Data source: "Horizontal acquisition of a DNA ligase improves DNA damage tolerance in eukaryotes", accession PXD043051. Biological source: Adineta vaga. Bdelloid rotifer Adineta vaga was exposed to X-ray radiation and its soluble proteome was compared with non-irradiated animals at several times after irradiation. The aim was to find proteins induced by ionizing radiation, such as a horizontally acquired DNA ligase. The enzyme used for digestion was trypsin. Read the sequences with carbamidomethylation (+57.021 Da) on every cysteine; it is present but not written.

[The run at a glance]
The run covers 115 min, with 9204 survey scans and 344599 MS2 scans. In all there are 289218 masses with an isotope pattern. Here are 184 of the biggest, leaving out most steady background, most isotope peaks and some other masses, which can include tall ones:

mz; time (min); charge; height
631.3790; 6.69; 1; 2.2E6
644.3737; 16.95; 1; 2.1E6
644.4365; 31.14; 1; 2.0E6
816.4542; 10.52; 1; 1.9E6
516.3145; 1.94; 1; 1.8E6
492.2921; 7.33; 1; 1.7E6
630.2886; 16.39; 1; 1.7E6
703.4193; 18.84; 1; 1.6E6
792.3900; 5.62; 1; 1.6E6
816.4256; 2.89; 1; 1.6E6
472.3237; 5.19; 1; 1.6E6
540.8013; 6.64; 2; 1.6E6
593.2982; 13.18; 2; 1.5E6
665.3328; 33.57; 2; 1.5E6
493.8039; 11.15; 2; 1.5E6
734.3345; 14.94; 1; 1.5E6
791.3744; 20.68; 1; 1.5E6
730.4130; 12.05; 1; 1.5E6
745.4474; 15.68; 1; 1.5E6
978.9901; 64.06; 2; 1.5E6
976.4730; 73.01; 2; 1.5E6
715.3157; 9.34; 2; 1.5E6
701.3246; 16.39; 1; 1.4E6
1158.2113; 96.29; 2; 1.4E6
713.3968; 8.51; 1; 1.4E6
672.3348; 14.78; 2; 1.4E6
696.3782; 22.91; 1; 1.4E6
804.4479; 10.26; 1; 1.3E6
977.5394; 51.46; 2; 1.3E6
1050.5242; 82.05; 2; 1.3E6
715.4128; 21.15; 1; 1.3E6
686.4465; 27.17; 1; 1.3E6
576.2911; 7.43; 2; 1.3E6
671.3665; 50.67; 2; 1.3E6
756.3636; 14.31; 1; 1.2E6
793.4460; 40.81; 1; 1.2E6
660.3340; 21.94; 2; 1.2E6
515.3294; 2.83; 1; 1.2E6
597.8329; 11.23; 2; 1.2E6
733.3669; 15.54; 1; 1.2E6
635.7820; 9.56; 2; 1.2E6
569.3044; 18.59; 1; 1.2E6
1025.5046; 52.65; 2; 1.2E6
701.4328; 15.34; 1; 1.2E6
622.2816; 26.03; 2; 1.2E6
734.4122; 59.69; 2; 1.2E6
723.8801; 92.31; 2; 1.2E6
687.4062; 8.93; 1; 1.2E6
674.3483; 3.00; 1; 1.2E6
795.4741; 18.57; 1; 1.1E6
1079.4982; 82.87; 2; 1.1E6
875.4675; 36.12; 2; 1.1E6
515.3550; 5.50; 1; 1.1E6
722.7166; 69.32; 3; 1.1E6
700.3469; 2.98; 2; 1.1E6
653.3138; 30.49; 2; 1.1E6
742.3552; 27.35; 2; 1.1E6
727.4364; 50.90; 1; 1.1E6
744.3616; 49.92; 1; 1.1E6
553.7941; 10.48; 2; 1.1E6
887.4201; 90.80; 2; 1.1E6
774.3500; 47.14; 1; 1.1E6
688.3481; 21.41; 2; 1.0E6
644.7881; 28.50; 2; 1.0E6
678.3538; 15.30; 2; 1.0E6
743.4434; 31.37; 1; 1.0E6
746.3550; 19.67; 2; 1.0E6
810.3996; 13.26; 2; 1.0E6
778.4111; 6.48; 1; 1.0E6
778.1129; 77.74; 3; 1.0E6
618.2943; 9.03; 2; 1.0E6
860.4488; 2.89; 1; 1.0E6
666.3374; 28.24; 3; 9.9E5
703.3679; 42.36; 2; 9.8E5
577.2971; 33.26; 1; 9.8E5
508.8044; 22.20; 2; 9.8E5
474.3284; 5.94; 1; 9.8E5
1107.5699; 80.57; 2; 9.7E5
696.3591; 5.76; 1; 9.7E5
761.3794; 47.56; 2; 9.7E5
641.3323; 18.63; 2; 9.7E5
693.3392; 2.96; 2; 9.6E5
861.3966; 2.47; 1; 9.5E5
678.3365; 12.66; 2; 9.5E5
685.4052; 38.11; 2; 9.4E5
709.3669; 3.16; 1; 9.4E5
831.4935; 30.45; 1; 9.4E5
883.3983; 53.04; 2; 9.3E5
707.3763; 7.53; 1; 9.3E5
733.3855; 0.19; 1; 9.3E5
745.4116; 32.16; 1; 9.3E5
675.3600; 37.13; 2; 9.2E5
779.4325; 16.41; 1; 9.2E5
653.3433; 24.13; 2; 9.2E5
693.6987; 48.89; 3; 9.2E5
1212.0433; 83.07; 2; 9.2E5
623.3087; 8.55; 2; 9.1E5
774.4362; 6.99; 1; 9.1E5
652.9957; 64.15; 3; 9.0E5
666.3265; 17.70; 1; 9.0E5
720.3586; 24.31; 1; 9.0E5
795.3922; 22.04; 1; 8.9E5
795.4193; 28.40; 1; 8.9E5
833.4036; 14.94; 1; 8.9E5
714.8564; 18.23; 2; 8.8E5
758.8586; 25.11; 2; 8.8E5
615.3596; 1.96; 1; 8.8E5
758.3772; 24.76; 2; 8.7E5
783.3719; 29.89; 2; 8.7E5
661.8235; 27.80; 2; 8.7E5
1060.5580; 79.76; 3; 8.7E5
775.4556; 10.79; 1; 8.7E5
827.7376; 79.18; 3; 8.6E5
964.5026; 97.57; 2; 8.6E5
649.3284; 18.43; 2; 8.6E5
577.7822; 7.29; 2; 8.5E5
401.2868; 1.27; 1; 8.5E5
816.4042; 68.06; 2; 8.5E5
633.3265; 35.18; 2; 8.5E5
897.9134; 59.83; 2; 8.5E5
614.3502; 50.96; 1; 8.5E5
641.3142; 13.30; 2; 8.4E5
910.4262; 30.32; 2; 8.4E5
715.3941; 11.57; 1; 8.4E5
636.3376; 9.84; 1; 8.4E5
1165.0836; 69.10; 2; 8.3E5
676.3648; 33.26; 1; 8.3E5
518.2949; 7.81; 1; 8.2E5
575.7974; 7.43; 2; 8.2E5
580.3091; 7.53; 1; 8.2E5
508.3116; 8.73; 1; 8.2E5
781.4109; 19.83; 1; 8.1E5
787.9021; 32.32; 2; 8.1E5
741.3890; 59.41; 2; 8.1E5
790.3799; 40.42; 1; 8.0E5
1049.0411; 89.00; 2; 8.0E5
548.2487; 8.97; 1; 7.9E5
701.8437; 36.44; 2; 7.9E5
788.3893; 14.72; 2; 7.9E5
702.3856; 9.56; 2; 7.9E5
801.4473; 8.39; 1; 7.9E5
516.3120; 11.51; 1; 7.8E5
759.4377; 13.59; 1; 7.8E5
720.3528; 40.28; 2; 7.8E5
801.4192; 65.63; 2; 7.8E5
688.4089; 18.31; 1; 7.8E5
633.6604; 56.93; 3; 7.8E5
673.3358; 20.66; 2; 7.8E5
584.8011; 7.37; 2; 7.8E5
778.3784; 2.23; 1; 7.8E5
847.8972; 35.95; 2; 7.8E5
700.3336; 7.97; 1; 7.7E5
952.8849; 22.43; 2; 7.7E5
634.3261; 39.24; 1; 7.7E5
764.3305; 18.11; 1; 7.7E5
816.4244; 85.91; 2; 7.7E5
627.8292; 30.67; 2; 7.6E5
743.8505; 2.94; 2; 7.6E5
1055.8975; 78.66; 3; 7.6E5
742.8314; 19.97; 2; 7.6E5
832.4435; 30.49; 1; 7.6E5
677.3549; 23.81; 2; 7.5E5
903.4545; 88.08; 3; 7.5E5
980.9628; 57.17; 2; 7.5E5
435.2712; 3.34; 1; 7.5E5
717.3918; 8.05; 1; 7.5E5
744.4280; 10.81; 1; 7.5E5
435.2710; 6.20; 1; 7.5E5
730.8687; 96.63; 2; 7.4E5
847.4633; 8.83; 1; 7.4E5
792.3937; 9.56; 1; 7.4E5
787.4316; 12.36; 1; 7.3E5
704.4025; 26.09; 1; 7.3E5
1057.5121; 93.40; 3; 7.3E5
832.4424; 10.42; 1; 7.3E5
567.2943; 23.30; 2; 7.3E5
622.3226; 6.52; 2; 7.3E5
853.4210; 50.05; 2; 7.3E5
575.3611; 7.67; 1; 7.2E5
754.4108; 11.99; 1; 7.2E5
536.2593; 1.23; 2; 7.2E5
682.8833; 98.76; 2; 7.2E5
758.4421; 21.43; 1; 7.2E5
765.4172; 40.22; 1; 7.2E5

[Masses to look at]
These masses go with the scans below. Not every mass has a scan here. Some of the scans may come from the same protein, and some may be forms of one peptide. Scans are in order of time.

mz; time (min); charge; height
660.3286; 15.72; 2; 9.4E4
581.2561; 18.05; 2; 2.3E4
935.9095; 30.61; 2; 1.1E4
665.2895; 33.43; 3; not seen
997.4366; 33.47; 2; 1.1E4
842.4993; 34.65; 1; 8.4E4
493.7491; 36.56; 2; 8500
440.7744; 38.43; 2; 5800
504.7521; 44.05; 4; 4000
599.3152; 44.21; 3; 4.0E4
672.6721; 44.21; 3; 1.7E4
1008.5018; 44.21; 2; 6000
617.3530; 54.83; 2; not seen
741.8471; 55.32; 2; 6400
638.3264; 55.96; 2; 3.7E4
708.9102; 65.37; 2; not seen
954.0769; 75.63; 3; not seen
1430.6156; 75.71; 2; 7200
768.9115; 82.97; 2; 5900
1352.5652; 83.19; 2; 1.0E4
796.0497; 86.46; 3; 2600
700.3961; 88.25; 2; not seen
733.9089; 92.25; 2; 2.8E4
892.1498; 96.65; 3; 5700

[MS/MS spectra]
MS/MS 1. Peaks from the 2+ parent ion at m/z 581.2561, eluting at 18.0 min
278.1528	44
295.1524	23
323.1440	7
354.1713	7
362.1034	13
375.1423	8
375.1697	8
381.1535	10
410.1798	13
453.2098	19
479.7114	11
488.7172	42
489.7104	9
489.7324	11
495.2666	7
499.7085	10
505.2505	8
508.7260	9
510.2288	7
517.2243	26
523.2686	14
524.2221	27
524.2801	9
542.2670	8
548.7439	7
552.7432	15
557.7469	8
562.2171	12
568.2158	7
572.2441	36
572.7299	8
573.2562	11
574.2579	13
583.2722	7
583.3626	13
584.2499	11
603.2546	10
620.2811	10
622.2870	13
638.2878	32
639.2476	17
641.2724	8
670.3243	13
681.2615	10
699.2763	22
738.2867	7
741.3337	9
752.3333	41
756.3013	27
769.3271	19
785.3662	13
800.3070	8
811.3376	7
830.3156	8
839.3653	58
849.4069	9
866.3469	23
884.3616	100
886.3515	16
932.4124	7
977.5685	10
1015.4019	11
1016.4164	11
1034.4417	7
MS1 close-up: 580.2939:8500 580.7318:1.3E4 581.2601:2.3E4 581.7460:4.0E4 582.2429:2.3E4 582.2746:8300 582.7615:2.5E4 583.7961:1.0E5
Fragment matches: y2 at 278.1528 | a4 at 295.1524 | b4 at 323.1440 | DMD internal at 362.1034 | y3-H2O at 375.1697 | b5 at 410.1798 | HSLD internal at 453.2098 | y8-H2O²⁺ at 479.7114 | y8²⁺ at 488.7172 | a6 at 495.2666 | b6-H2O at 505.2505 | y9²⁺ at 517.2243 | b6 at 523.2686 | y4 at 524.2221 | y10²⁺ at 552.7432 | precursor-H2O²⁺ at 572.2441 | b7-H2O at 620.2811 | b7 at 638.2878 | y5 at 639.2476 | a8 at 741.3337 | y6 at 752.3333 | b8 at 769.3271 | y7 at 839.3653 | b9-H2O at 866.3469 | b9 at 884.3616 | b10 at 1015.4019 | y9-NH3 at 1016.4164
Peptide call: GAGHSLDMDMK
Probability: 99%
From: Glycogen debranching enzyme (EDS130_LOCUS20748, A0A814Q5S2, Adineta ricciae)

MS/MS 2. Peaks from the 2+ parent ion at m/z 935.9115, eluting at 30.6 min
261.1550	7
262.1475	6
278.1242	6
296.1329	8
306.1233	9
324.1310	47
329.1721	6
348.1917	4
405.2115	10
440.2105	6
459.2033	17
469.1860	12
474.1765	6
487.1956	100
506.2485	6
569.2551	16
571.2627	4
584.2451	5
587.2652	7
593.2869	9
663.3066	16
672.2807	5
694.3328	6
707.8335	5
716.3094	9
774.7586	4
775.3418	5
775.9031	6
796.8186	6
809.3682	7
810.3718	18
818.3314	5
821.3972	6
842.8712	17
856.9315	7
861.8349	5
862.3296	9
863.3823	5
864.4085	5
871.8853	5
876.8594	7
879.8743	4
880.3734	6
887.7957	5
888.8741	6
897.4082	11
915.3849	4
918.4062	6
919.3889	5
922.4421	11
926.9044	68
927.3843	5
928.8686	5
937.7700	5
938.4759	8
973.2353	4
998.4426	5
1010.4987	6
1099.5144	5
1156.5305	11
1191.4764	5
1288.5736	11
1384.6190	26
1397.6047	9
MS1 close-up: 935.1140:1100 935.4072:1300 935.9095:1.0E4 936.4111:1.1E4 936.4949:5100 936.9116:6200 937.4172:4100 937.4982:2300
Fragment matches: y3 at 261.1550 | a3 at 296.1329 | b3-H2O at 306.1233 | b3 at 324.1310 | y4 at 348.1917 | y5 at 405.2115 | b4-H2O at 469.1860 | b4 at 487.1956 | y6 at 506.2485 | b5 at 584.2451 | y7 at 593.2869 | y8 at 694.3328 | b15-H2O²⁺ at 796.8186 | y16²⁺ at 842.8712 | b7 at 862.3296 | y10 at 922.4421 | precursor-H2O²⁺ at 926.9044 | precursor-NH3²⁺ at 927.3843 | y14 at 1384.6190
Peptide call: EGHYPYDSVETSTGSGGK
Probability: 99%
From: Glycogen debranching enzyme (EDS130_LOCUS20748, A0A814Q5S2, Adineta ricciae)

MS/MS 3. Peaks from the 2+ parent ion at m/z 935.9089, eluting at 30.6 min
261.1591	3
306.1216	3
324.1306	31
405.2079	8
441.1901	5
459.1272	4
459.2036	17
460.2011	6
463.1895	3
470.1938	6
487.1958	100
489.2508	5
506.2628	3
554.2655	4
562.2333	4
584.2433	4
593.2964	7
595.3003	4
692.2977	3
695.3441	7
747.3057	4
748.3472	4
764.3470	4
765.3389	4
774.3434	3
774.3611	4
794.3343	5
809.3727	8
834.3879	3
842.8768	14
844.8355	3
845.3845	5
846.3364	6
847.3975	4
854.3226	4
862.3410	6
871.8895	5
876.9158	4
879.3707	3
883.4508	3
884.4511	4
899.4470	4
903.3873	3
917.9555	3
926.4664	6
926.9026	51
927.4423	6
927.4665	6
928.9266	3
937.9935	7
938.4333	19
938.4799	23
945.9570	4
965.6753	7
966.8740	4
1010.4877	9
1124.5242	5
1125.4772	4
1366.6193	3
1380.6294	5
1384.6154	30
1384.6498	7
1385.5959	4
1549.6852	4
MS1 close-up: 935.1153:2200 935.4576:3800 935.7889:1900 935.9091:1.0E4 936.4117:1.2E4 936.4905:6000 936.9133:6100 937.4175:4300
Same precursor as scan 2 and at about the same time. Recurring here: that scan's b4, b5, b7, y3, y5, y7, y14 and y16²⁺.
Fragment matches: y3 at 261.1591 | b3-H2O at 306.1216 | b3 at 324.1306 | y5 at 405.2079 | b4 at 487.1958 | y6 at 506.2628 | b5 at 584.2433 | y7 at 593.2964 | b6 at 747.3057 | y15-H2O²⁺ at 765.3389 | y15²⁺ at 774.3434 | y16²⁺ at 842.8768 | b7 at 862.3410 | precursor-H2O²⁺ at 926.9026 | y12 at 1124.5242 | y14-H2O at 1366.6193 | y14 at 1384.6154
Peptide call: EGHYPYDSVETSTGSGGK
Probability: 99%
From: Glycogen debranching enzyme (EDS130_LOCUS20748, A0A814Q5S2, Adineta ricciae)

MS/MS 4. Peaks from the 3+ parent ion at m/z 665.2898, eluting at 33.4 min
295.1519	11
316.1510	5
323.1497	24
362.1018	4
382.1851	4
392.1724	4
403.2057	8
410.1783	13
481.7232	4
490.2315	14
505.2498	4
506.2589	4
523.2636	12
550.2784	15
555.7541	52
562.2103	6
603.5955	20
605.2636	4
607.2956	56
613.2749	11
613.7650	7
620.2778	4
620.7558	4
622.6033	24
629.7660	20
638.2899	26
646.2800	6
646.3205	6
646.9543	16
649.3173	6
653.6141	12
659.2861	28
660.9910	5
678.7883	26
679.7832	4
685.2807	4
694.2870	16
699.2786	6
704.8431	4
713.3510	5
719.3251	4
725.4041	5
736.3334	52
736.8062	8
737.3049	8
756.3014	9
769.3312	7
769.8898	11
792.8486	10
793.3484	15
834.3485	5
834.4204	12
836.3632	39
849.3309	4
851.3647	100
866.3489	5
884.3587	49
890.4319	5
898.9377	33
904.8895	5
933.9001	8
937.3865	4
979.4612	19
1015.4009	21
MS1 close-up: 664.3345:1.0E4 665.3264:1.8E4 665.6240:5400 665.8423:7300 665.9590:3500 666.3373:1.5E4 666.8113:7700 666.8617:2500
Compared with scan 1, the neutral mass is about 832.35 Da heavier. Shared peaks include that scan's b4, b5, b6, b7, b8, b9 and b10. Shifted by that mass, divided by the ion's charge: scan 1's y8²⁺ to 904.8895 (y15²⁺ here).
Fragment matches: a4 at 295.1519 | SLD internal at 316.1510 | b4 at 323.1497 | DMD internal at 362.1018 | a5 at 382.1851 | b5-H2O at 392.1724 | y3 at 403.2057 | b5 at 410.1783 | y8-NH3²⁺ at 481.7232 | y8²⁺ at 490.2315 | b6-H2O at 505.2498 | b6 at 523.2636 | y4 at 550.2784 | y9²⁺ at 555.7541 | y15³⁺ at 603.5955 | y5 at 607.2956 | y10²⁺ at 613.2749 | b7-H2O at 620.2778 | b12-H2O²⁺ at 620.7558 | y16³⁺ at 622.6033 | b12²⁺ at 629.7660 | b7 at 638.2899 | y17³⁺ at 646.2800 | precursor-H2O³⁺ at 659.2861 | y11²⁺ at 678.7883 | b13-H2O²⁺ at 685.2807 | b13²⁺ at 694.2870 | y6 at 736.3334 | b8 at 769.3312 | y13²⁺ at 792.8486 | y13²⁺ 13C at 793.3484 | y7-NH3 at 834.3485 | y14²⁺ at 836.3632 | y7 at 851.3647 | b9-H2O at 866.3489 | b9 at 884.3587 | y15²⁺ at 904.8895 | y8 at 979.4612 | b10 at 1015.4009
Peptide call: GAGHSLDMDMKDEGFNNR
Probability: 99%
From: Glycogen debranching enzyme (EDS130_LOCUS20748, A0A814Q5S2, Adineta ricciae)

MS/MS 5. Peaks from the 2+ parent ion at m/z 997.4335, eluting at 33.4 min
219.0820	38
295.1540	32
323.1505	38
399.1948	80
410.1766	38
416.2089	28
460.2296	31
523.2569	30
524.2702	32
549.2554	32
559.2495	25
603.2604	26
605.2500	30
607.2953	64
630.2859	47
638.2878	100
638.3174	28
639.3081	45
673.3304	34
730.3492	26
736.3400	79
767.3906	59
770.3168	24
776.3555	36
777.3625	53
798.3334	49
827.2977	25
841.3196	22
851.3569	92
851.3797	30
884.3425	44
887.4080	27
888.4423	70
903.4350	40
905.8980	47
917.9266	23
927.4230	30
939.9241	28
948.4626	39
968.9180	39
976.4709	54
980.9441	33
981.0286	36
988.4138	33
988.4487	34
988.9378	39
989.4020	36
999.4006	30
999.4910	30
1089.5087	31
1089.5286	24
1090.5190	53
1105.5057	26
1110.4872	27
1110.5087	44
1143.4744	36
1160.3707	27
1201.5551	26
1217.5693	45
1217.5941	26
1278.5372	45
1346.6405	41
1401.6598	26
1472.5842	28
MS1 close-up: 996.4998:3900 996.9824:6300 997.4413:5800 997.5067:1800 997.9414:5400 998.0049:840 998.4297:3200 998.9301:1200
The same neutral mass as scan 4, at another charge and at about the same time. Recurring here: that scan's b4, b5, b6, b7, b9, y5, y6 and y7.
Fragment matches: b4 at 323.1505 | b5 at 410.1766 | b6 at 523.2569 | y5 at 607.2953 | b7 at 638.2878 | y6 at 736.3400 | y7 at 851.3569 | b9 at 884.3425 | y17²⁺ at 968.9180 | precursor-H2O²⁺ at 988.4138 | y9 at 1110.5087 | b11 at 1143.4744
Peptide call: GAGHSLDMDMKDEGFNNR
Probability: 99%
From: Glycogen debranching enzyme (EDS130_LOCUS20748, A0A814Q5S2, Adineta ricciae)

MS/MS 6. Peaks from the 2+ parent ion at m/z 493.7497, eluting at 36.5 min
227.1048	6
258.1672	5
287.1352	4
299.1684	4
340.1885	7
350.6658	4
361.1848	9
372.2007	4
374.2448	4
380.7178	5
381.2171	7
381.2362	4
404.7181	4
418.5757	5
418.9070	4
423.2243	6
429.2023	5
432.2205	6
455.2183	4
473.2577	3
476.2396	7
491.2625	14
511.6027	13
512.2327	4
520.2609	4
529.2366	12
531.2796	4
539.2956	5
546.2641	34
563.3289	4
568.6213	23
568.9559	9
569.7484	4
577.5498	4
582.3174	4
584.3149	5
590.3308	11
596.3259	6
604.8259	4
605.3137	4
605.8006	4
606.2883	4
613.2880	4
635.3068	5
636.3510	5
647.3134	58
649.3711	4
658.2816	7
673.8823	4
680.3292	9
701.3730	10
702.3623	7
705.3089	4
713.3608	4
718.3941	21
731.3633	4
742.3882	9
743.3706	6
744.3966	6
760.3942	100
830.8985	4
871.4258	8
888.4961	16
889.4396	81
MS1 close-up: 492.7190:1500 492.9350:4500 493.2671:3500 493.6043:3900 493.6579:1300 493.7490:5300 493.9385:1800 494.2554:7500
Fragment matches: b2 at 227.1048 | TNA internal at 287.1352 | b3 at 340.1885 | y3 at 361.1848 | b4-H2O at 423.2243 | y4 at 432.2205 | y5-NH3 at 529.2366 | y5 at 546.2641 | y6 at 647.3134 | y7-H2O at 742.3882 | y7-NH3 at 743.3706 | y7 at 760.3942 | y8-H2O at 871.4258 | y8 at 889.4396
Peptide call: PELTNAEGR
Probability: 99%
From: Glycogen debranching enzyme (EDS130_LOCUS20748, A0A814Q5S2, Adineta ricciae)

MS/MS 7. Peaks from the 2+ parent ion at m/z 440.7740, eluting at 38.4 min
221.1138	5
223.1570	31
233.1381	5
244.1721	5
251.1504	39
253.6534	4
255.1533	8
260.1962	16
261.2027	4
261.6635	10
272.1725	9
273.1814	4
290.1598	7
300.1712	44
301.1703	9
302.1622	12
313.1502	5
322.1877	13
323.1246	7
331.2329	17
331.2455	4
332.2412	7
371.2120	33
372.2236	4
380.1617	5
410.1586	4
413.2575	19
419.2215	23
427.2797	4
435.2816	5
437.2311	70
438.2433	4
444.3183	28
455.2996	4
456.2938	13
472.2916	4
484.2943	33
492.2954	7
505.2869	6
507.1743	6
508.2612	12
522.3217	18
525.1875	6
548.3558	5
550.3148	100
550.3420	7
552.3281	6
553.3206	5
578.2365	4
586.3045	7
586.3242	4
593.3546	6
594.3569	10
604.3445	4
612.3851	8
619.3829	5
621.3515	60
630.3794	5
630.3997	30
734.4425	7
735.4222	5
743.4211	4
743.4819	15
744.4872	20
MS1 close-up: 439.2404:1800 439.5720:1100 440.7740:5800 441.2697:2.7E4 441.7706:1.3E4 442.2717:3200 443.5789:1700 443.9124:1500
Fragment matches: a2 at 223.1570 | b2-H2O at 233.1381 | b2 at 251.1504 | y2 at 260.1962 | IW internal at 300.1712 | y3 at 331.2329 | IWL internal at 413.2575 | b3-H2O at 419.2215 | b3 at 437.2311 | y4 at 444.3183 | IWLA internal at 484.2943 | a4 at 522.3217 | b4 at 550.3148 | a5 at 593.3546 | b5 at 621.3515 | y5 at 630.3997 | b6 at 734.4425 | y6 at 743.4819
Peptide call: HIWLALK
Probability: 99%
From: Glycogen debranching enzyme (EDS130_LOCUS20748, A0A814Q5S2, Adineta ricciae)

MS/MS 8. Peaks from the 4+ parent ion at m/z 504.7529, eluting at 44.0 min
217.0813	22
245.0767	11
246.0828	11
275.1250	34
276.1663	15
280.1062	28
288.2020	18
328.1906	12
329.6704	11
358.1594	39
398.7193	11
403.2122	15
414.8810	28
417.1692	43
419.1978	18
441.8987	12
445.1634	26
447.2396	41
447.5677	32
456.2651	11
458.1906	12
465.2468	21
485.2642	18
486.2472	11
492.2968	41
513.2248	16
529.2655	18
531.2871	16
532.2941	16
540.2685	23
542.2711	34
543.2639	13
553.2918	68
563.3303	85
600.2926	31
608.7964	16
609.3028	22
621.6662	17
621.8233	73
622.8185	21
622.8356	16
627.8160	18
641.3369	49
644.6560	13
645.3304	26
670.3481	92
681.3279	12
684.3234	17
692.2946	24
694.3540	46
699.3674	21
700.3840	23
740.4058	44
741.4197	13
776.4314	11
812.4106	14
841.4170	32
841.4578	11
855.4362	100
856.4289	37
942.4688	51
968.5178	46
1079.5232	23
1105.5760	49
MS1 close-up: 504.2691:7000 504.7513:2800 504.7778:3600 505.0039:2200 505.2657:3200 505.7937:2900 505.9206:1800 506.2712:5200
Fragment matches: y2 at 276.1663 | DEL internal at 358.1594 | y10³⁺ at 414.8810 | y11³⁺ at 447.2396 | HIDV internal at 465.2468 | PHHI internal at 485.2642 | y4 at 542.2711 | y9²⁺ at 553.2918 | PHHID internal at 600.2926 | y10²⁺ at 621.8233 | y5 at 641.3369 | y11²⁺ at 670.3481 | y6 at 740.4058 | y13²⁺ at 776.4314 | y7 at 855.4362 | y8 at 968.5178 | y9 at 1105.5760
Peptide call: GYDELVPHHIDVVHETR
Probability: 99%
From: Glycogen debranching enzyme (EDS130_LOCUS20748, A0A814Q5S2, Adineta ricciae)

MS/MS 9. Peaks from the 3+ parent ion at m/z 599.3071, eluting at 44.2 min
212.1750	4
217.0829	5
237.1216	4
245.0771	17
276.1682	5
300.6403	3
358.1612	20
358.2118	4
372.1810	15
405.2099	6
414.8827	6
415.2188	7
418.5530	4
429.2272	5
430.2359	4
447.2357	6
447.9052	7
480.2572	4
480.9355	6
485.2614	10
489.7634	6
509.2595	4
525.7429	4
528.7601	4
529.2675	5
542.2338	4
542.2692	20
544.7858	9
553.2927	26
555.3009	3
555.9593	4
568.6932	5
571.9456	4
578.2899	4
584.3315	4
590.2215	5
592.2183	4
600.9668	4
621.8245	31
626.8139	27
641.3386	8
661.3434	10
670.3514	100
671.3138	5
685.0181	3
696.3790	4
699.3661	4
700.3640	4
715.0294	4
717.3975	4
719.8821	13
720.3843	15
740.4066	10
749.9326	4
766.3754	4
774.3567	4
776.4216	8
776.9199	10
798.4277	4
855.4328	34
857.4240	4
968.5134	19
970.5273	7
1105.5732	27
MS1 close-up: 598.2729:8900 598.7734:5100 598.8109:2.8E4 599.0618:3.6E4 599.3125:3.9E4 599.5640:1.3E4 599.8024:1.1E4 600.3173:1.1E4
Against scan 8, this peptide measures about 220.08 Da lighter. Shared peaks include scan 8's y6, y7, y8, y9, y9²⁺, y10²⁺, y11²⁺ and y13²⁺.
Fragment matches: a2 at 217.0829 | b2 at 245.0771 | y2 at 276.1682 | b3 at 358.1612 | PHH internal at 372.1810 | y3 at 405.2099 | y12³⁺ at 480.2572 | PHHI internal at 485.2614 | b9²⁺ at 528.7601 | y4 at 542.2692 | y9²⁺ at 553.2927 | b10²⁺ at 578.2899 | y10²⁺ at 621.8245 | y5 at 641.3386 | y11-H2O²⁺ at 661.3434 | y11²⁺ at 670.3514 | y12²⁺ at 719.8821 | y12²⁺ 13C at 720.3843 | y6 at 740.4066 | y13²⁺ at 776.4216 | y13²⁺ 13C at 776.9199 | y7 at 855.4328 | y8 at 968.5134 | y9 at 1105.5732
Peptide call: DELVPHHIDVVHETR
Probability: 99%
From: Glycogen debranching enzyme (EDS130_LOCUS20748, A0A814Q5S2, Adineta ricciae)

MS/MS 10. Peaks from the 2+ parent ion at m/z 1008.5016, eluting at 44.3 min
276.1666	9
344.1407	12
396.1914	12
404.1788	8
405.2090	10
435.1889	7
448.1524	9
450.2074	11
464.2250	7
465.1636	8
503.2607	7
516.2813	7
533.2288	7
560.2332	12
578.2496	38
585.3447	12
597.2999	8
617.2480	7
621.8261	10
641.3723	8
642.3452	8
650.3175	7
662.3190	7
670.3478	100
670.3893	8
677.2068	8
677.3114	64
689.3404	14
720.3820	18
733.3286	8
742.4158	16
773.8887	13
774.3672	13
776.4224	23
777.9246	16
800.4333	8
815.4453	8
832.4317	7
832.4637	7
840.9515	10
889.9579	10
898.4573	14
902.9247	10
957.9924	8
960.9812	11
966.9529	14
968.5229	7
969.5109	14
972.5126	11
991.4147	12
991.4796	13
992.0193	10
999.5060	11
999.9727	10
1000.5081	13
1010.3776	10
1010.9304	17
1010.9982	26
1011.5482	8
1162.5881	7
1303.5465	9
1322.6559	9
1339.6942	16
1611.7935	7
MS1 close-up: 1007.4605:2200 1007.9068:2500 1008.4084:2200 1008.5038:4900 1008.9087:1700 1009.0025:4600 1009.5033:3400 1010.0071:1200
The same neutral mass as scan 8, in a different charge state and at about the same time. Shared peaks include that scan's y2, y8, y10²⁺, y11²⁺ and y13²⁺.
Fragment matches: y2 at 276.1666 | y3 at 405.2090 | b4 at 465.1636 | b5-H2O at 560.2332 | b5 at 578.2496 | y10²⁺ at 621.8261 | y11²⁺ at 670.3478 | b6 at 677.3114 | b7 at 774.3672 | y13²⁺ at 776.4224 | y14-NH3²⁺ at 832.4317 | y14²⁺ at 840.9515 | y15-NH3²⁺ at 889.9579 | y15²⁺ at 898.4573 | y8 at 968.5229 | precursor-H2O²⁺ at 999.5060 | precursor-NH3²⁺ at 999.9727 | y11-NH3 at 1322.6559 | y11 at 1339.6942 | b14 at 1611.7935
Peptide call: GYDELVPHHIDVVHETR
Probability: 99%
From: Glycogen debranching enzyme (EDS130_LOCUS20748, A0A814Q5S2, Adineta ricciae)

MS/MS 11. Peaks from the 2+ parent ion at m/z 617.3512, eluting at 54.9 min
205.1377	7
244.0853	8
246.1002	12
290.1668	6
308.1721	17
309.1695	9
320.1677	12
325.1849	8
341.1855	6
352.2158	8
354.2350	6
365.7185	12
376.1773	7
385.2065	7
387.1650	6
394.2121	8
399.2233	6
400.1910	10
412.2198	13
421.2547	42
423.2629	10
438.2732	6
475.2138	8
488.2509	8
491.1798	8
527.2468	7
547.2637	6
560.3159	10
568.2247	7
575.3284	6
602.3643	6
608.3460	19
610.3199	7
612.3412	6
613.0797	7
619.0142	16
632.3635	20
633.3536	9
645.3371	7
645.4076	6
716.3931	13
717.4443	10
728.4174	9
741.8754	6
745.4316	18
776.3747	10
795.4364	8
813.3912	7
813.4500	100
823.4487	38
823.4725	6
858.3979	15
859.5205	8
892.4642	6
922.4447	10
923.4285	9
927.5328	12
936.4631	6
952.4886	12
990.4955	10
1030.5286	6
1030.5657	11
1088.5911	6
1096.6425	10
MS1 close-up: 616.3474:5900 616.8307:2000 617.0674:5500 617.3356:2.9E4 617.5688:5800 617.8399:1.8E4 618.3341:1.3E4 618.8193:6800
Fragment matches: b3-H2O at 290.1668 | b3 at 308.1721 | IPN internal at 325.1849 | y4 at 376.1773 | LLGD internal at 399.2233 | b4 at 421.2547 | LIPN internal at 438.2732 | precursor-H2O²⁺ at 608.3460 | PNLLGD internal at 610.3199 | b6 at 632.3635 | y7 at 716.3931 | a7 at 717.4443 | b7-NH3 at 728.4174 | b7 at 745.4316 | y8-H2O at 795.4364 | y8 at 813.4500 | b10 at 1030.5657 | y11 at 1096.6425
Peptide call: HGLIPNLLGDGK
Probability: 99%
From: Glycogen debranching enzyme (EDS130_LOCUS20748, A0A814Q5S2, Adineta ricciae)

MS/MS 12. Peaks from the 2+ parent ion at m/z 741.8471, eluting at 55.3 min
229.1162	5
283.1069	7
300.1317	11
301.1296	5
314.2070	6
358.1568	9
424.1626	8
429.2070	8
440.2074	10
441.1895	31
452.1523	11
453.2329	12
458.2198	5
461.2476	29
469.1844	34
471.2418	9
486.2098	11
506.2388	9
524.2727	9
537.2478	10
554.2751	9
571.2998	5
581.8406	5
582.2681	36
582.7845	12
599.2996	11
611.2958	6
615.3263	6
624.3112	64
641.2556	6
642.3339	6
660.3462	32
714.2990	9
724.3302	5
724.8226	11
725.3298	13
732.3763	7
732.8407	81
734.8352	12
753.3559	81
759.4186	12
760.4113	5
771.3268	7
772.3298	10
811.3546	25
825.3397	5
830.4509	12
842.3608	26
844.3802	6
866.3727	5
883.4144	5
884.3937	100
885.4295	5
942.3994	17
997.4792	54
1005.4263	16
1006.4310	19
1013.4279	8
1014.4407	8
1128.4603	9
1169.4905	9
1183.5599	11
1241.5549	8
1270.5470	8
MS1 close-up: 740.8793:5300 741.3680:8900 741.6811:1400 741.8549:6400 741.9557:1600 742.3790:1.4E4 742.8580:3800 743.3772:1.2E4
Fragment matches: b3-NH3 at 283.1069 | b3 at 300.1317 | NW internal at 301.1296 | y4 at 461.2476 | b4-NH3 at 469.1844 | b4 at 486.2098 | a5 at 571.2998 | b5-NH3 at 582.2681 | b5 at 599.2996 | y5 at 624.3112 | precursor-H2O²⁺ at 732.8407 | y6 at 753.3559 | y7 at 884.3937 | y8 at 997.4792 | y9 at 1183.5599
Peptide call: QGNWLMEYTANR
Probability: 99%
From: Glycogen debranching enzyme (EDS130_LOCUS20748, A0A814Q5S2, Adineta ricciae)

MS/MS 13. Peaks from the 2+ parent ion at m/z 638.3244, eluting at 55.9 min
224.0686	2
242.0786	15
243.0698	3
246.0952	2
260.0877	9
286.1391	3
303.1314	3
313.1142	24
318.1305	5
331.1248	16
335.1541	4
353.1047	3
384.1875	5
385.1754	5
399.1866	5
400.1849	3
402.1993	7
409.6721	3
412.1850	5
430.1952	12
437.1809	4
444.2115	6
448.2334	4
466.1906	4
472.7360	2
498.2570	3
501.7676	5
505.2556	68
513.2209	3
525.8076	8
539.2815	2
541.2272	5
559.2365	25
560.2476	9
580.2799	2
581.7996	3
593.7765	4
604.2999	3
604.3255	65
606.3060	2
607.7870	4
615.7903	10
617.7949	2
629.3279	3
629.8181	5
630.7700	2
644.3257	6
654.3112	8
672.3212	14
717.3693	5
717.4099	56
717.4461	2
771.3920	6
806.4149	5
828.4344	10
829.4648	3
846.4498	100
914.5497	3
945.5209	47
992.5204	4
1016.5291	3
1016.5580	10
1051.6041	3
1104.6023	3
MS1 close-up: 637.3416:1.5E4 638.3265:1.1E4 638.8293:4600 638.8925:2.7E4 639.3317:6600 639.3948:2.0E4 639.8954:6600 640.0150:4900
Fragment matches: b3-H2O at 242.0786 | b3 at 260.0877 | a4 at 303.1314 | b4-H2O at 313.1142 | b4 at 331.1248 | y2 at 335.1541 | a5 at 402.1993 | b5-H2O at 412.1850 | b5 at 430.1952 | y3 at 448.2334 | y4 at 505.2556 | b6-H2O at 541.2272 | b6 at 559.2365 | y5 at 604.3255 | a7 at 644.3257 | b7-H2O at 654.3112 | b7 at 672.3212 | y6 at 717.4099 | b8 at 771.3920 | y7-H2O at 828.4344 | y7 at 846.4498 | y8 at 945.5209 | y9 at 1016.5580
Peptide call: DGSAVELVGLCR
Probability: 99%
From: Glycogen debranching enzyme (EDS130_LOCUS20748, A0A814Q5S2, Adineta ricciae)

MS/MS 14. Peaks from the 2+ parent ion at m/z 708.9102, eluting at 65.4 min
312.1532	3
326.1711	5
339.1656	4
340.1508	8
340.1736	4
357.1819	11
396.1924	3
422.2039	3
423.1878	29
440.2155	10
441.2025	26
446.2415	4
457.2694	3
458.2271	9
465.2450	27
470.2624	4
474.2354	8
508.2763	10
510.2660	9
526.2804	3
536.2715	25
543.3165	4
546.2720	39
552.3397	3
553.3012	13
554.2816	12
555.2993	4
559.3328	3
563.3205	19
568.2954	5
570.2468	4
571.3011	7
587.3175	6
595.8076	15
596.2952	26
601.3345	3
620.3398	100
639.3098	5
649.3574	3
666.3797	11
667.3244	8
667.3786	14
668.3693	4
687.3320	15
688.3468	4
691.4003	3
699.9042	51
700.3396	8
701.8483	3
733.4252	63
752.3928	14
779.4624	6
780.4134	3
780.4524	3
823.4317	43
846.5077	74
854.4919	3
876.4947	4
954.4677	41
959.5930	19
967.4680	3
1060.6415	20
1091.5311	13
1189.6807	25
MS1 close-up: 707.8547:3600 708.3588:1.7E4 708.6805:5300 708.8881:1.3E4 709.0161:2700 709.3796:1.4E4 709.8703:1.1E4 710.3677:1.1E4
Fragment matches: b3-H2O at 339.1656 | b3-NH3 at 340.1508 | b3 at 357.1819 | b4-H2O at 440.2155 | b4-NH3 at 441.2025 | ETIL internal at 457.2694 | b4 at 458.2271 | a5 at 543.3165 | b5-H2O at 553.3012 | b5-NH3 at 554.2816 | y5 at 563.3205 | b5 at 571.3011 | y6 at 620.3398 | b6-H2O at 666.3797 | precursor-H2O²⁺ at 699.9042 | y7 at 733.4252 | b7-H2O at 779.4624 | b7-NH3 at 780.4524 | y8 at 846.5077 | b8 at 854.4919 | y9 at 959.5930 | y10 at 1060.6415 | y11 at 1189.6807
Peptide call: QVETILLGPYGVK
Probability: 99%
From: Glycogen debranching enzyme (EDS130_LOCUS20748, A0A814Q5S2, Adineta ricciae)

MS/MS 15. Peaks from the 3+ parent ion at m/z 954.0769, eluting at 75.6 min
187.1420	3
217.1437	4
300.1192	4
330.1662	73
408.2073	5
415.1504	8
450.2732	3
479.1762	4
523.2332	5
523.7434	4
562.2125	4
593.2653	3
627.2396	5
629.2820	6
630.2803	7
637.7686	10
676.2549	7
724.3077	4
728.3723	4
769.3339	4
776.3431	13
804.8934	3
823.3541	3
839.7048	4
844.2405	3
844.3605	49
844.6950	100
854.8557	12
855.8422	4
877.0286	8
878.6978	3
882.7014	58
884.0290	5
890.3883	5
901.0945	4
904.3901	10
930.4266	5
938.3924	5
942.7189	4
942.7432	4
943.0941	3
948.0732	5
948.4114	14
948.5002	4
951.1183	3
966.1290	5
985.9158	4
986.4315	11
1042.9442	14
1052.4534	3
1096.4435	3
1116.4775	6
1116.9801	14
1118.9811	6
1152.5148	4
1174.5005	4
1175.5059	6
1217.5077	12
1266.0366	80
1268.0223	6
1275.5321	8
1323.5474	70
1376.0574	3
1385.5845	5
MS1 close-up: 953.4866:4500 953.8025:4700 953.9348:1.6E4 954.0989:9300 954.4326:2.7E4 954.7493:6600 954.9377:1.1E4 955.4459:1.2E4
Fragment matches: a2 at 187.1420 | DPS internal at 300.1192 | b3 at 330.1662 | y6²⁺ at 408.2073 | y8²⁺ at 523.2332 | b6 at 629.2820 | y10²⁺ at 637.7686 | y5 at 728.3723 | b7 at 776.3431 | y21³⁺ at 844.3605 | y21³⁺ 13C at 844.6950 | y14²⁺ at 854.8557 | y22³⁺ at 882.7014 | b8 at 890.3883 | y15²⁺ at 904.3901 | y7 at 930.4266 | precursor-H2O³⁺ at 948.0732 | precursor-NH3³⁺ at 948.4114 | y16²⁺ at 985.9158 | y17²⁺ at 1042.9442 | y18²⁺ at 1116.4775 | y18²⁺ 13C at 1116.9801 | b10 at 1152.5148 | y20²⁺ at 1217.5077 | y21²⁺ at 1266.0366 | y22²⁺ at 1323.5474
Peptide call: TLDPSDFNYVGDYVNDDDSYDFKR
Probability: 99%
From: Glycogen debranching enzyme (EDS130_LOCUS20748, A0A814Q5S2, Adineta ricciae)

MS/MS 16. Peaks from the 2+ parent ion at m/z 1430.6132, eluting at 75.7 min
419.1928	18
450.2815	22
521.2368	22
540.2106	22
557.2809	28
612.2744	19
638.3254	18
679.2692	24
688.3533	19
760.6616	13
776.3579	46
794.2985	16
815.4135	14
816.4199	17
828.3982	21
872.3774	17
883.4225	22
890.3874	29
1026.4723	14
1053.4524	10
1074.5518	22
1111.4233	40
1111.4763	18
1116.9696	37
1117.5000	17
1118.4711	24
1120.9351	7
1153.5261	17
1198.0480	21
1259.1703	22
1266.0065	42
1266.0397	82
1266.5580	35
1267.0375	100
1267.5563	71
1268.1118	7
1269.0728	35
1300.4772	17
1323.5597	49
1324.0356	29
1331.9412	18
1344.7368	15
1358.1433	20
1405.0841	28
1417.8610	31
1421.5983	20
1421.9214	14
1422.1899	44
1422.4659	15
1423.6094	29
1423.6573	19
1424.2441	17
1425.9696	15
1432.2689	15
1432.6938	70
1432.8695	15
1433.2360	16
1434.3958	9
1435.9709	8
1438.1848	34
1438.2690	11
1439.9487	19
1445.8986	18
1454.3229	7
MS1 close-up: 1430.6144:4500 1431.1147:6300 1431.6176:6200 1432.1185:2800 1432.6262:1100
Same neutral mass as scan 15, at another charge and at about the same time. The peaks in common include that scan's b7, b8, y21²⁺ and y22²⁺.
Fragment matches: y3 at 450.2815 | b7 at 776.3579 | y6 at 815.4135 | b8-H2O at 872.3774 | b8 at 890.3874 | b9 at 1053.4524 | y21²⁺ at 1266.0397 | y22²⁺ at 1323.5597 | precursor-H2O²⁺ at 1421.5983
Peptide call: TLDPSDFNYVGDYVNDDDSYDFKR
Probability: 90%
From: Glycogen debranching enzyme (EDS130_LOCUS20748, A0A814Q5S2, Adineta ricciae)

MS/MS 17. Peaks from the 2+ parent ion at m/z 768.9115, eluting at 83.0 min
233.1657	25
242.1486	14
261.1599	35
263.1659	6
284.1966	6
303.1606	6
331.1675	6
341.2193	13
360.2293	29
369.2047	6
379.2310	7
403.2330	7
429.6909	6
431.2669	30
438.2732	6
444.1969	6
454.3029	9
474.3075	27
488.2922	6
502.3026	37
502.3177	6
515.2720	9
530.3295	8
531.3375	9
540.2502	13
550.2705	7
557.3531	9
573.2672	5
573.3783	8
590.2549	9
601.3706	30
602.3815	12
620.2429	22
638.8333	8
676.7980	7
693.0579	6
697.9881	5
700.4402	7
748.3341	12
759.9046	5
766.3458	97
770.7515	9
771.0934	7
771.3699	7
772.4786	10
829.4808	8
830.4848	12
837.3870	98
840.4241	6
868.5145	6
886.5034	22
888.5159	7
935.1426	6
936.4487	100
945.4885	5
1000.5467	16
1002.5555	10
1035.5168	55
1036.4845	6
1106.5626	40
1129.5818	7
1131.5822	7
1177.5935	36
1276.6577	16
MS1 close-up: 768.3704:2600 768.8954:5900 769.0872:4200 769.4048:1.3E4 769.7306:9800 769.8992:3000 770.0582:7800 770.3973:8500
Fragment matches: a2 at 233.1657 | VAA internal at 242.1486 | b2 at 261.1599 | LVA internal at 284.1966 | VAAV internal at 341.2193 | b3 at 360.2293 | b4 at 431.2669 | a5 at 474.3075 | b5 at 502.3026 | y4 at 540.2502 | a6 at 573.3783 | b6 at 601.3706 | PEMFD internal at 620.2429 | y12²⁺ at 638.8333 | b7 at 700.4402 | y6-H2O at 748.3341 | precursor-H2O²⁺ at 759.9046 | y6 at 766.3458 | y7 at 837.3870 | y8 at 936.4487 | y9 at 1035.5168 | y10 at 1106.5626 | y11 at 1177.5935 | y12 at 1276.6577
Peptide call: FLVAAVVAPEMFDK
Probability: 99%
From: Glycogen debranching enzyme (EDS130_LOCUS20748, A0A814Q5S2, Adineta ricciae)

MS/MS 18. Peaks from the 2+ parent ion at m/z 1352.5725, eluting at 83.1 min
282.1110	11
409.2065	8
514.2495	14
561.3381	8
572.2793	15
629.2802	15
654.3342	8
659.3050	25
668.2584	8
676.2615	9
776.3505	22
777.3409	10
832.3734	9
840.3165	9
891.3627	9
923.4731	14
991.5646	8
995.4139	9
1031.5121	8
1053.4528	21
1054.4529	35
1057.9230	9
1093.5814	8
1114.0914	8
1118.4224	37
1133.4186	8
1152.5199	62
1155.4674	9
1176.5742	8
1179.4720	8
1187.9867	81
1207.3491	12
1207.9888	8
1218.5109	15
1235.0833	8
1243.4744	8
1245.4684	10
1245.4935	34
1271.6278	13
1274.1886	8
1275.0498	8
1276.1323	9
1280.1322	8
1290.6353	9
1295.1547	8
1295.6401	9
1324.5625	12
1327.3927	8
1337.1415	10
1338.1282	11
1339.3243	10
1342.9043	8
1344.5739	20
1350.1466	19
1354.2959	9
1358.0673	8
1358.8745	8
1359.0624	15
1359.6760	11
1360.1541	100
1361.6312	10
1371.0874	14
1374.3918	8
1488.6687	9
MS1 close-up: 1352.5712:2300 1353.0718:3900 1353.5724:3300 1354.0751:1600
Compared with scan 15, this peptide measures about 156.08 Da lighter. Shared peaks include that scan's b6, b7 and b10. Moved by the same mass, divided by the ion's charge: scan 15's y21²⁺ to 1187.9867 (y20²⁺ here), y22²⁺ to 1245.4935 (y21²⁺ here).
Fragment matches: y3 at 409.2065 | b5 at 514.2495 | y4 at 572.2793 | b6 at 629.2802 | y5 at 659.3050 | b7 at 776.3505 | b9 at 1053.4528 | y9 at 1118.4224 | b10 at 1152.5199 | y20-NH3²⁺ at 1179.4720 | y20²⁺ at 1187.9867 | y21²⁺ at 1245.4935 | b12 at 1324.5625
Peptide call: TLDPSDFNYVGDYVNDDDSYDFK
Probability: 99%
From: Glycogen debranching enzyme (EDS130_LOCUS20748, A0A814Q5S2, Adineta ricciae)

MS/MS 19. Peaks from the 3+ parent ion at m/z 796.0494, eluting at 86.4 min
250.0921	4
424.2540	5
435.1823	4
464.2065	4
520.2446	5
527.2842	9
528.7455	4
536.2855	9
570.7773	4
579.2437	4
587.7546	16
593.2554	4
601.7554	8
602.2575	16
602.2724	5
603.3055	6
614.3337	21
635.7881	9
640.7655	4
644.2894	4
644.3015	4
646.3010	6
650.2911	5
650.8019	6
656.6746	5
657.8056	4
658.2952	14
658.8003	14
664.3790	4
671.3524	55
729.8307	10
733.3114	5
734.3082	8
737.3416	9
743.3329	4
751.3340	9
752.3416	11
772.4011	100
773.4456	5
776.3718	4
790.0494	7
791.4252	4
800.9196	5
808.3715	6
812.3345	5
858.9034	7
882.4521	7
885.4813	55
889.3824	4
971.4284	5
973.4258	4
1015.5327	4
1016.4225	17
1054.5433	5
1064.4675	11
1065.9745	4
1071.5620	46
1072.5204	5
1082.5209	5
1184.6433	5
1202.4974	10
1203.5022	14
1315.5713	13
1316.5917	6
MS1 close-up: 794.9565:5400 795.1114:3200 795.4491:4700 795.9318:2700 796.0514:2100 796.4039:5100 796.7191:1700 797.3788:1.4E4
Fragment matches: b8-H2O²⁺ at 435.1823 | y8-H2O²⁺ at 527.2842 | y8²⁺ at 536.2855 | b10²⁺ at 601.7554 | y4 at 614.3337 | b11²⁺ at 658.2952 | b11²⁺ 13C at 658.8003 | y5 at 671.3524 | b6 at 733.3114 | b12²⁺ at 751.3340 | y6 at 772.4011 | precursor-H2O³⁺ at 790.0494 | y7 at 885.4813 | b9 at 1016.4225 | y8-NH3 at 1054.5433 | y8 at 1071.5620 | y17-H2O²⁺ at 1082.5209 | y9 at 1184.6433 | b10 at 1202.4974 | b10 13C at 1203.5022 | b11 at 1315.5713
Peptide call: GFNYHNGPEWLWLTGYYIR
Probability: 90%
From: Glycogen debranching enzyme (EDS130_LOCUS20748, A0A814Q5S2, Adineta ricciae)

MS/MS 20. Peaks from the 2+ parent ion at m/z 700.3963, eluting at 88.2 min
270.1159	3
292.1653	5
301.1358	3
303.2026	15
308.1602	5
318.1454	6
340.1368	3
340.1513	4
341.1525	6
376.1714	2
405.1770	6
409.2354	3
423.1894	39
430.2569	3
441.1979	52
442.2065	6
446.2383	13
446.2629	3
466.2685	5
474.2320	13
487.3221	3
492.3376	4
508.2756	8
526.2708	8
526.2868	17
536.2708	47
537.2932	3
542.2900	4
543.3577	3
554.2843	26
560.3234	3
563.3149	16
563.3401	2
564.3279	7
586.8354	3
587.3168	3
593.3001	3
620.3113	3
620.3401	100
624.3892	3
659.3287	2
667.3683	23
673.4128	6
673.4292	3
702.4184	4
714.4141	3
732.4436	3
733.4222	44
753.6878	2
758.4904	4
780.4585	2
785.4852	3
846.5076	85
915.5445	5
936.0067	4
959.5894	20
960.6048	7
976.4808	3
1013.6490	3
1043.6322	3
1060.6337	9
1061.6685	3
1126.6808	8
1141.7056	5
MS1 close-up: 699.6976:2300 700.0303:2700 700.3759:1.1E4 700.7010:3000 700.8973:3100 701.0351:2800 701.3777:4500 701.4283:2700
Compared with scan 14, this peptide measures about 17.03 Da lighter. Recurring here: that scan's y5, y6, y7, y8, y9 and y10. Shifted by that mass: scan 14's b3 to 340.1513, b4 to 441.1979, b5 to 554.2843.
Fragment matches: y3 at 303.2026 | GPY internal at 318.1454 | b3 at 340.1513 | b4-H2O at 423.1894 | b4 at 441.1979 | y4 at 466.2685 | a5 at 526.2868 | b5-H2O at 536.2708 | b5 at 554.2843 | y5 at 563.3149 | y11-NH3²⁺ at 586.8354 | y6 at 620.3401 | b6 at 667.3683 | y7 at 733.4222 | b7 at 780.4585 | y8 at 846.5076 | y9 at 959.5894 | y10-NH3 at 1043.6322 | y10 at 1060.6337
Peptide call: [Gln->pyro-Glu]-QVETILLGPYGVK
Probability: 99%
From: Glycogen debranching enzyme (EDS130_LOCUS20748, A0A814Q5S2, Adineta ricciae)

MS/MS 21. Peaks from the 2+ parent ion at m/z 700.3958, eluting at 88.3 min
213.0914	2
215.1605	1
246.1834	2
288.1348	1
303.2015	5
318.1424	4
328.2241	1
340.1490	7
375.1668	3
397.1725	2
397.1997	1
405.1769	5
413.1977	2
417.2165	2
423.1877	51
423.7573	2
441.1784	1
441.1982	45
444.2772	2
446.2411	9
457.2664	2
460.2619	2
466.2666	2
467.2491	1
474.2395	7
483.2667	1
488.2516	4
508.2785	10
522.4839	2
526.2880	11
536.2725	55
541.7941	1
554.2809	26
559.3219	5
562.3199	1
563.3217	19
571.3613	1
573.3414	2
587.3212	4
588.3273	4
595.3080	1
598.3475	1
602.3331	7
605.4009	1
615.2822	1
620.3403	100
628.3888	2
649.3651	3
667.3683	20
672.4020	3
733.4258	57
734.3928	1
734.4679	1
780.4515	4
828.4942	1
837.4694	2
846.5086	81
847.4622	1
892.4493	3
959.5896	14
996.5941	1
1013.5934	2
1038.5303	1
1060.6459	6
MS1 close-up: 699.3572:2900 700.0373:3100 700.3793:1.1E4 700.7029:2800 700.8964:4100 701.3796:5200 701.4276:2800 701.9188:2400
Same precursor as scan 20 and at about the same time. Recurring here: that scan's y3, y4, y5, y6, y7, y8, y9 and y10.
Fragment matches: y2 at 246.1834 | y3 at 303.2015 | GPY internal at 318.1424 | TIL internal at 328.2241 | b3 at 340.1490 | GPYG internal at 375.1668 | PYGV internal at 417.2165 | b4-H2O at 423.1877 | y8²⁺ at 423.7573 | b4 at 441.1982 | ETIL internal at 457.2664 | y4 at 466.2666 | a5 at 526.2880 | b5-H2O at 536.2725 | b5 at 554.2809 | y5 at 563.3217 | y6 at 620.3403 | b6-H2O at 649.3651 | b6 at 667.3683 | y7 at 733.4258 | b7 at 780.4515 | b8 at 837.4694 | y8 at 846.5086 | y9 at 959.5896 | y10 at 1060.6459
Peptide call: [Gln->pyro-Glu]-QVETILLGPYGVK
Probability: 99%
From: Glycogen debranching enzyme (EDS130_LOCUS20748, A0A814Q5S2, Adineta ricciae)

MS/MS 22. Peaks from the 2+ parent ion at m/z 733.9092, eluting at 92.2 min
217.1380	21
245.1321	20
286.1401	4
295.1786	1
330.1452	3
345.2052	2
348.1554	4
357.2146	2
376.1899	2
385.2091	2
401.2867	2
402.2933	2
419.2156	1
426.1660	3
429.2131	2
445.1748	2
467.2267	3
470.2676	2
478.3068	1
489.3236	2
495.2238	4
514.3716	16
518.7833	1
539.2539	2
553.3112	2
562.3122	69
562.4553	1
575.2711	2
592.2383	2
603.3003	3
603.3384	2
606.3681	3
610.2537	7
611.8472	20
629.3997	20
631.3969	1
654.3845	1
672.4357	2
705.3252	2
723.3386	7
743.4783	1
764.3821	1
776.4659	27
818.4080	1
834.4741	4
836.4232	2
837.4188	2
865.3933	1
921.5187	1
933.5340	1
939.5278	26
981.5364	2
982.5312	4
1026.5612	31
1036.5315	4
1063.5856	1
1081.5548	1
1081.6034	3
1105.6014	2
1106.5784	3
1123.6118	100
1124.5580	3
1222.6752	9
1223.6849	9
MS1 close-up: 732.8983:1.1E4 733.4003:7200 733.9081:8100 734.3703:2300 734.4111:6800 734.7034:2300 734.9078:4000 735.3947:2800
Fragment matches: a2 at 217.1380 | b2 at 245.1321 | PSY-H2O internal at 330.1452 | PSY internal at 348.1554 | y3 at 401.2867 | YFD internal at 426.1660 | y7²⁺ at 470.2676 | PSYF internal at 495.2238 | y4 at 514.3716 | y9-H2O²⁺ at 553.3112 | y9²⁺ at 562.3122 | y10-NH3²⁺ at 603.3384 | PSYFD internal at 610.2537 | y10²⁺ at 611.8472 | y5 at 629.3997 | PSYFDL internal at 723.3386 | y6 at 776.4659 | y7-H2O at 921.5187 | y7 at 939.5278 | y8 at 1026.5612 | y9-H2O at 1105.6014 | y9-NH3 at 1106.5784 | y9 at 1123.6118 | y10 at 1222.6752 | y10 13C at 1223.6849
Peptide call: LMVPSYFDLIIR
Probability: 99%
From: Glycogen debranching enzyme (EDS130_LOCUS20748, A0A814Q5S2, Adineta ricciae)

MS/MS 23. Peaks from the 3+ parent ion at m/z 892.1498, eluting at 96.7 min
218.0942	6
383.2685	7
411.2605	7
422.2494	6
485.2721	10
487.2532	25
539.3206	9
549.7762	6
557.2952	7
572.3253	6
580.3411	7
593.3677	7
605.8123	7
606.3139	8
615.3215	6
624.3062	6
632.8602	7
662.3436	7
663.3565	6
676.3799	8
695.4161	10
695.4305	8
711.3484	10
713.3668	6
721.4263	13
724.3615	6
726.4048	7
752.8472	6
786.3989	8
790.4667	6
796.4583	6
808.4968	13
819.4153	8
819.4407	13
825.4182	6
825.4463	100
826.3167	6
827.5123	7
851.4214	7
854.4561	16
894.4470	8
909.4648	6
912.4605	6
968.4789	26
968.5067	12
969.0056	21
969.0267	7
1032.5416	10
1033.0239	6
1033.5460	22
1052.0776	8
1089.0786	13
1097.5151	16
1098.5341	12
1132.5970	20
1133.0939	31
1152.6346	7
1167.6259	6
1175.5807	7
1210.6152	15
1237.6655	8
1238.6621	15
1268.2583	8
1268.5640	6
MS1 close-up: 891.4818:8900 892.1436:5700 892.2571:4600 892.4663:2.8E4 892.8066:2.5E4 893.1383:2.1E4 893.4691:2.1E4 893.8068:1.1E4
Fragment matches: a4 at 383.2685 | b4 at 411.2605 | y4 at 487.2532 | PLSLQ internal at 539.3206 | b6-H2O at 593.3677 | y11²⁺ at 605.8123 | y11²⁺ 13C at 606.3139 | y5 at 624.3062 | y12²⁺ at 662.3436 | y6 at 711.3484 | b7-H2O at 721.4263 | b8 at 796.4583 | y15-NH3²⁺ at 825.4182 | y23³⁺ at 825.4463 | y24³⁺ at 854.4561 | y8-NH3 at 894.4470 | y9 at 968.4789 | y18²⁺ at 968.5067 | y18²⁺ 13C at 969.0056 | y19²⁺ at 1032.5416 | y20²⁺ at 1089.0786 | y21²⁺ at 1132.5970 | y21²⁺ 13C at 1133.0939 | y11 at 1210.6152 | y23²⁺ at 1237.6655
Peptide call: ISPLSLQGVIDEVIVE[Methyl]GSLSHPQDK
Probability: 60%
Alternative assignments: something unlisted (40%)
From: Glycogen debranching enzyme (EDS130_LOCUS20748, A0A814Q5S2, Adineta ricciae), if the peptide is right

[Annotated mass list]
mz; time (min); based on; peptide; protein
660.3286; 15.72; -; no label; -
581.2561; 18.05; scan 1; GAGHSLDMDMK; Glycogen debranching enzyme (A0A814Q5S2)
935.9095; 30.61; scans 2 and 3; EGHYPYDSVETSTGSGGK; Glycogen debranching enzyme (A0A814Q5S2)
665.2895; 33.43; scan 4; GAGHSLDMDMKDEGFNNR; Glycogen debranching enzyme (A0A814Q5S2)
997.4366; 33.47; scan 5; GAGHSLDMDMKDEGFNNR; Glycogen debranching enzyme (A0A814Q5S2)
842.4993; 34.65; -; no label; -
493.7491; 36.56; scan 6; PELTNAEGR; Glycogen debranching enzyme (A0A814Q5S2)
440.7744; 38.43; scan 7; HIWLALK; Glycogen debranching enzyme (A0A814Q5S2)
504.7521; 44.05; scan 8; GYDELVPHHIDVVHETR; Glycogen debranching enzyme (A0A814Q5S2)
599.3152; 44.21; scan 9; DELVPHHIDVVHETR; Glycogen debranching enzyme (A0A814Q5S2)
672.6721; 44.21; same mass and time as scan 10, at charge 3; GYDELVPHHIDVVHETR; Glycogen debranching enzyme (A0A814Q5S2)
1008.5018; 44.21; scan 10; GYDELVPHHIDVVHETR; Glycogen debranching enzyme (A0A814Q5S2)
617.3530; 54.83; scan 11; HGLIPNLLGDGK; Glycogen debranching enzyme (A0A814Q5S2)
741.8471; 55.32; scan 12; QGNWLMEYTANR; Glycogen debranching enzyme (A0A814Q5S2)
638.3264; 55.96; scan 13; DGSAVELVGLCR; Glycogen debranching enzyme (A0A814Q5S2)
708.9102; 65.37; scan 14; QVETILLGPYGVK; Glycogen debranching enzyme (A0A814Q5S2)
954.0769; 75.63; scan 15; TLDPSDFNYVGDYVNDDDSYDFKR; Glycogen debranching enzyme (A0A814Q5S2)
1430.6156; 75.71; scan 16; TLDPSDFNYVGDYVNDDDSYDFKR; Glycogen debranching enzyme (A0A814Q5S2)
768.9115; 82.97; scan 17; FLVAAVVAPEMFDK; Glycogen debranching enzyme (A0A814Q5S2)
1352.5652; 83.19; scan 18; TLDPSDFNYVGDYVNDDDSYDFK; Glycogen debranching enzyme (A0A814Q5S2)
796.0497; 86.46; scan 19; GFNYHNGPEWLWLTGYYIR; Glycogen debranching enzyme (A0A814Q5S2)
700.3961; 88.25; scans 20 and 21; [Gln->pyro-Glu]-QVETILLGPYGVK; Glycogen debranching enzyme (A0A814Q5S2)
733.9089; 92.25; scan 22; LMVPSYFDLIIR; Glycogen debranching enzyme (A0A814Q5S2)
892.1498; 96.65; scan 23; ISPLSLQGVIDEVIVE[Methyl]GSLSHPQDK (uncertain); Glycogen debranching enzyme (A0A814Q5S2), if the peptide is right

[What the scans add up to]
- Scans 1, 2, 3, 4, 5, 6, 7, 8, 9, 10, 11, 12, 13, 14, 15, 16, 17, 18, 19, 20, 21 and 22: 16 peptides of Glycogen debranching enzyme (EDS130_LOCUS20748, A0A814Q5S2, Adineta ricciae). These scans cover residues 669-685, 956-967, 994-1005, 1128-1139, 1216-1233, 1275-1286, 1298-1315, 1371-1384, 1386-1429, 1432-1450 and 1492-1500 of its 1526 residues. Scan 23 may belong here too.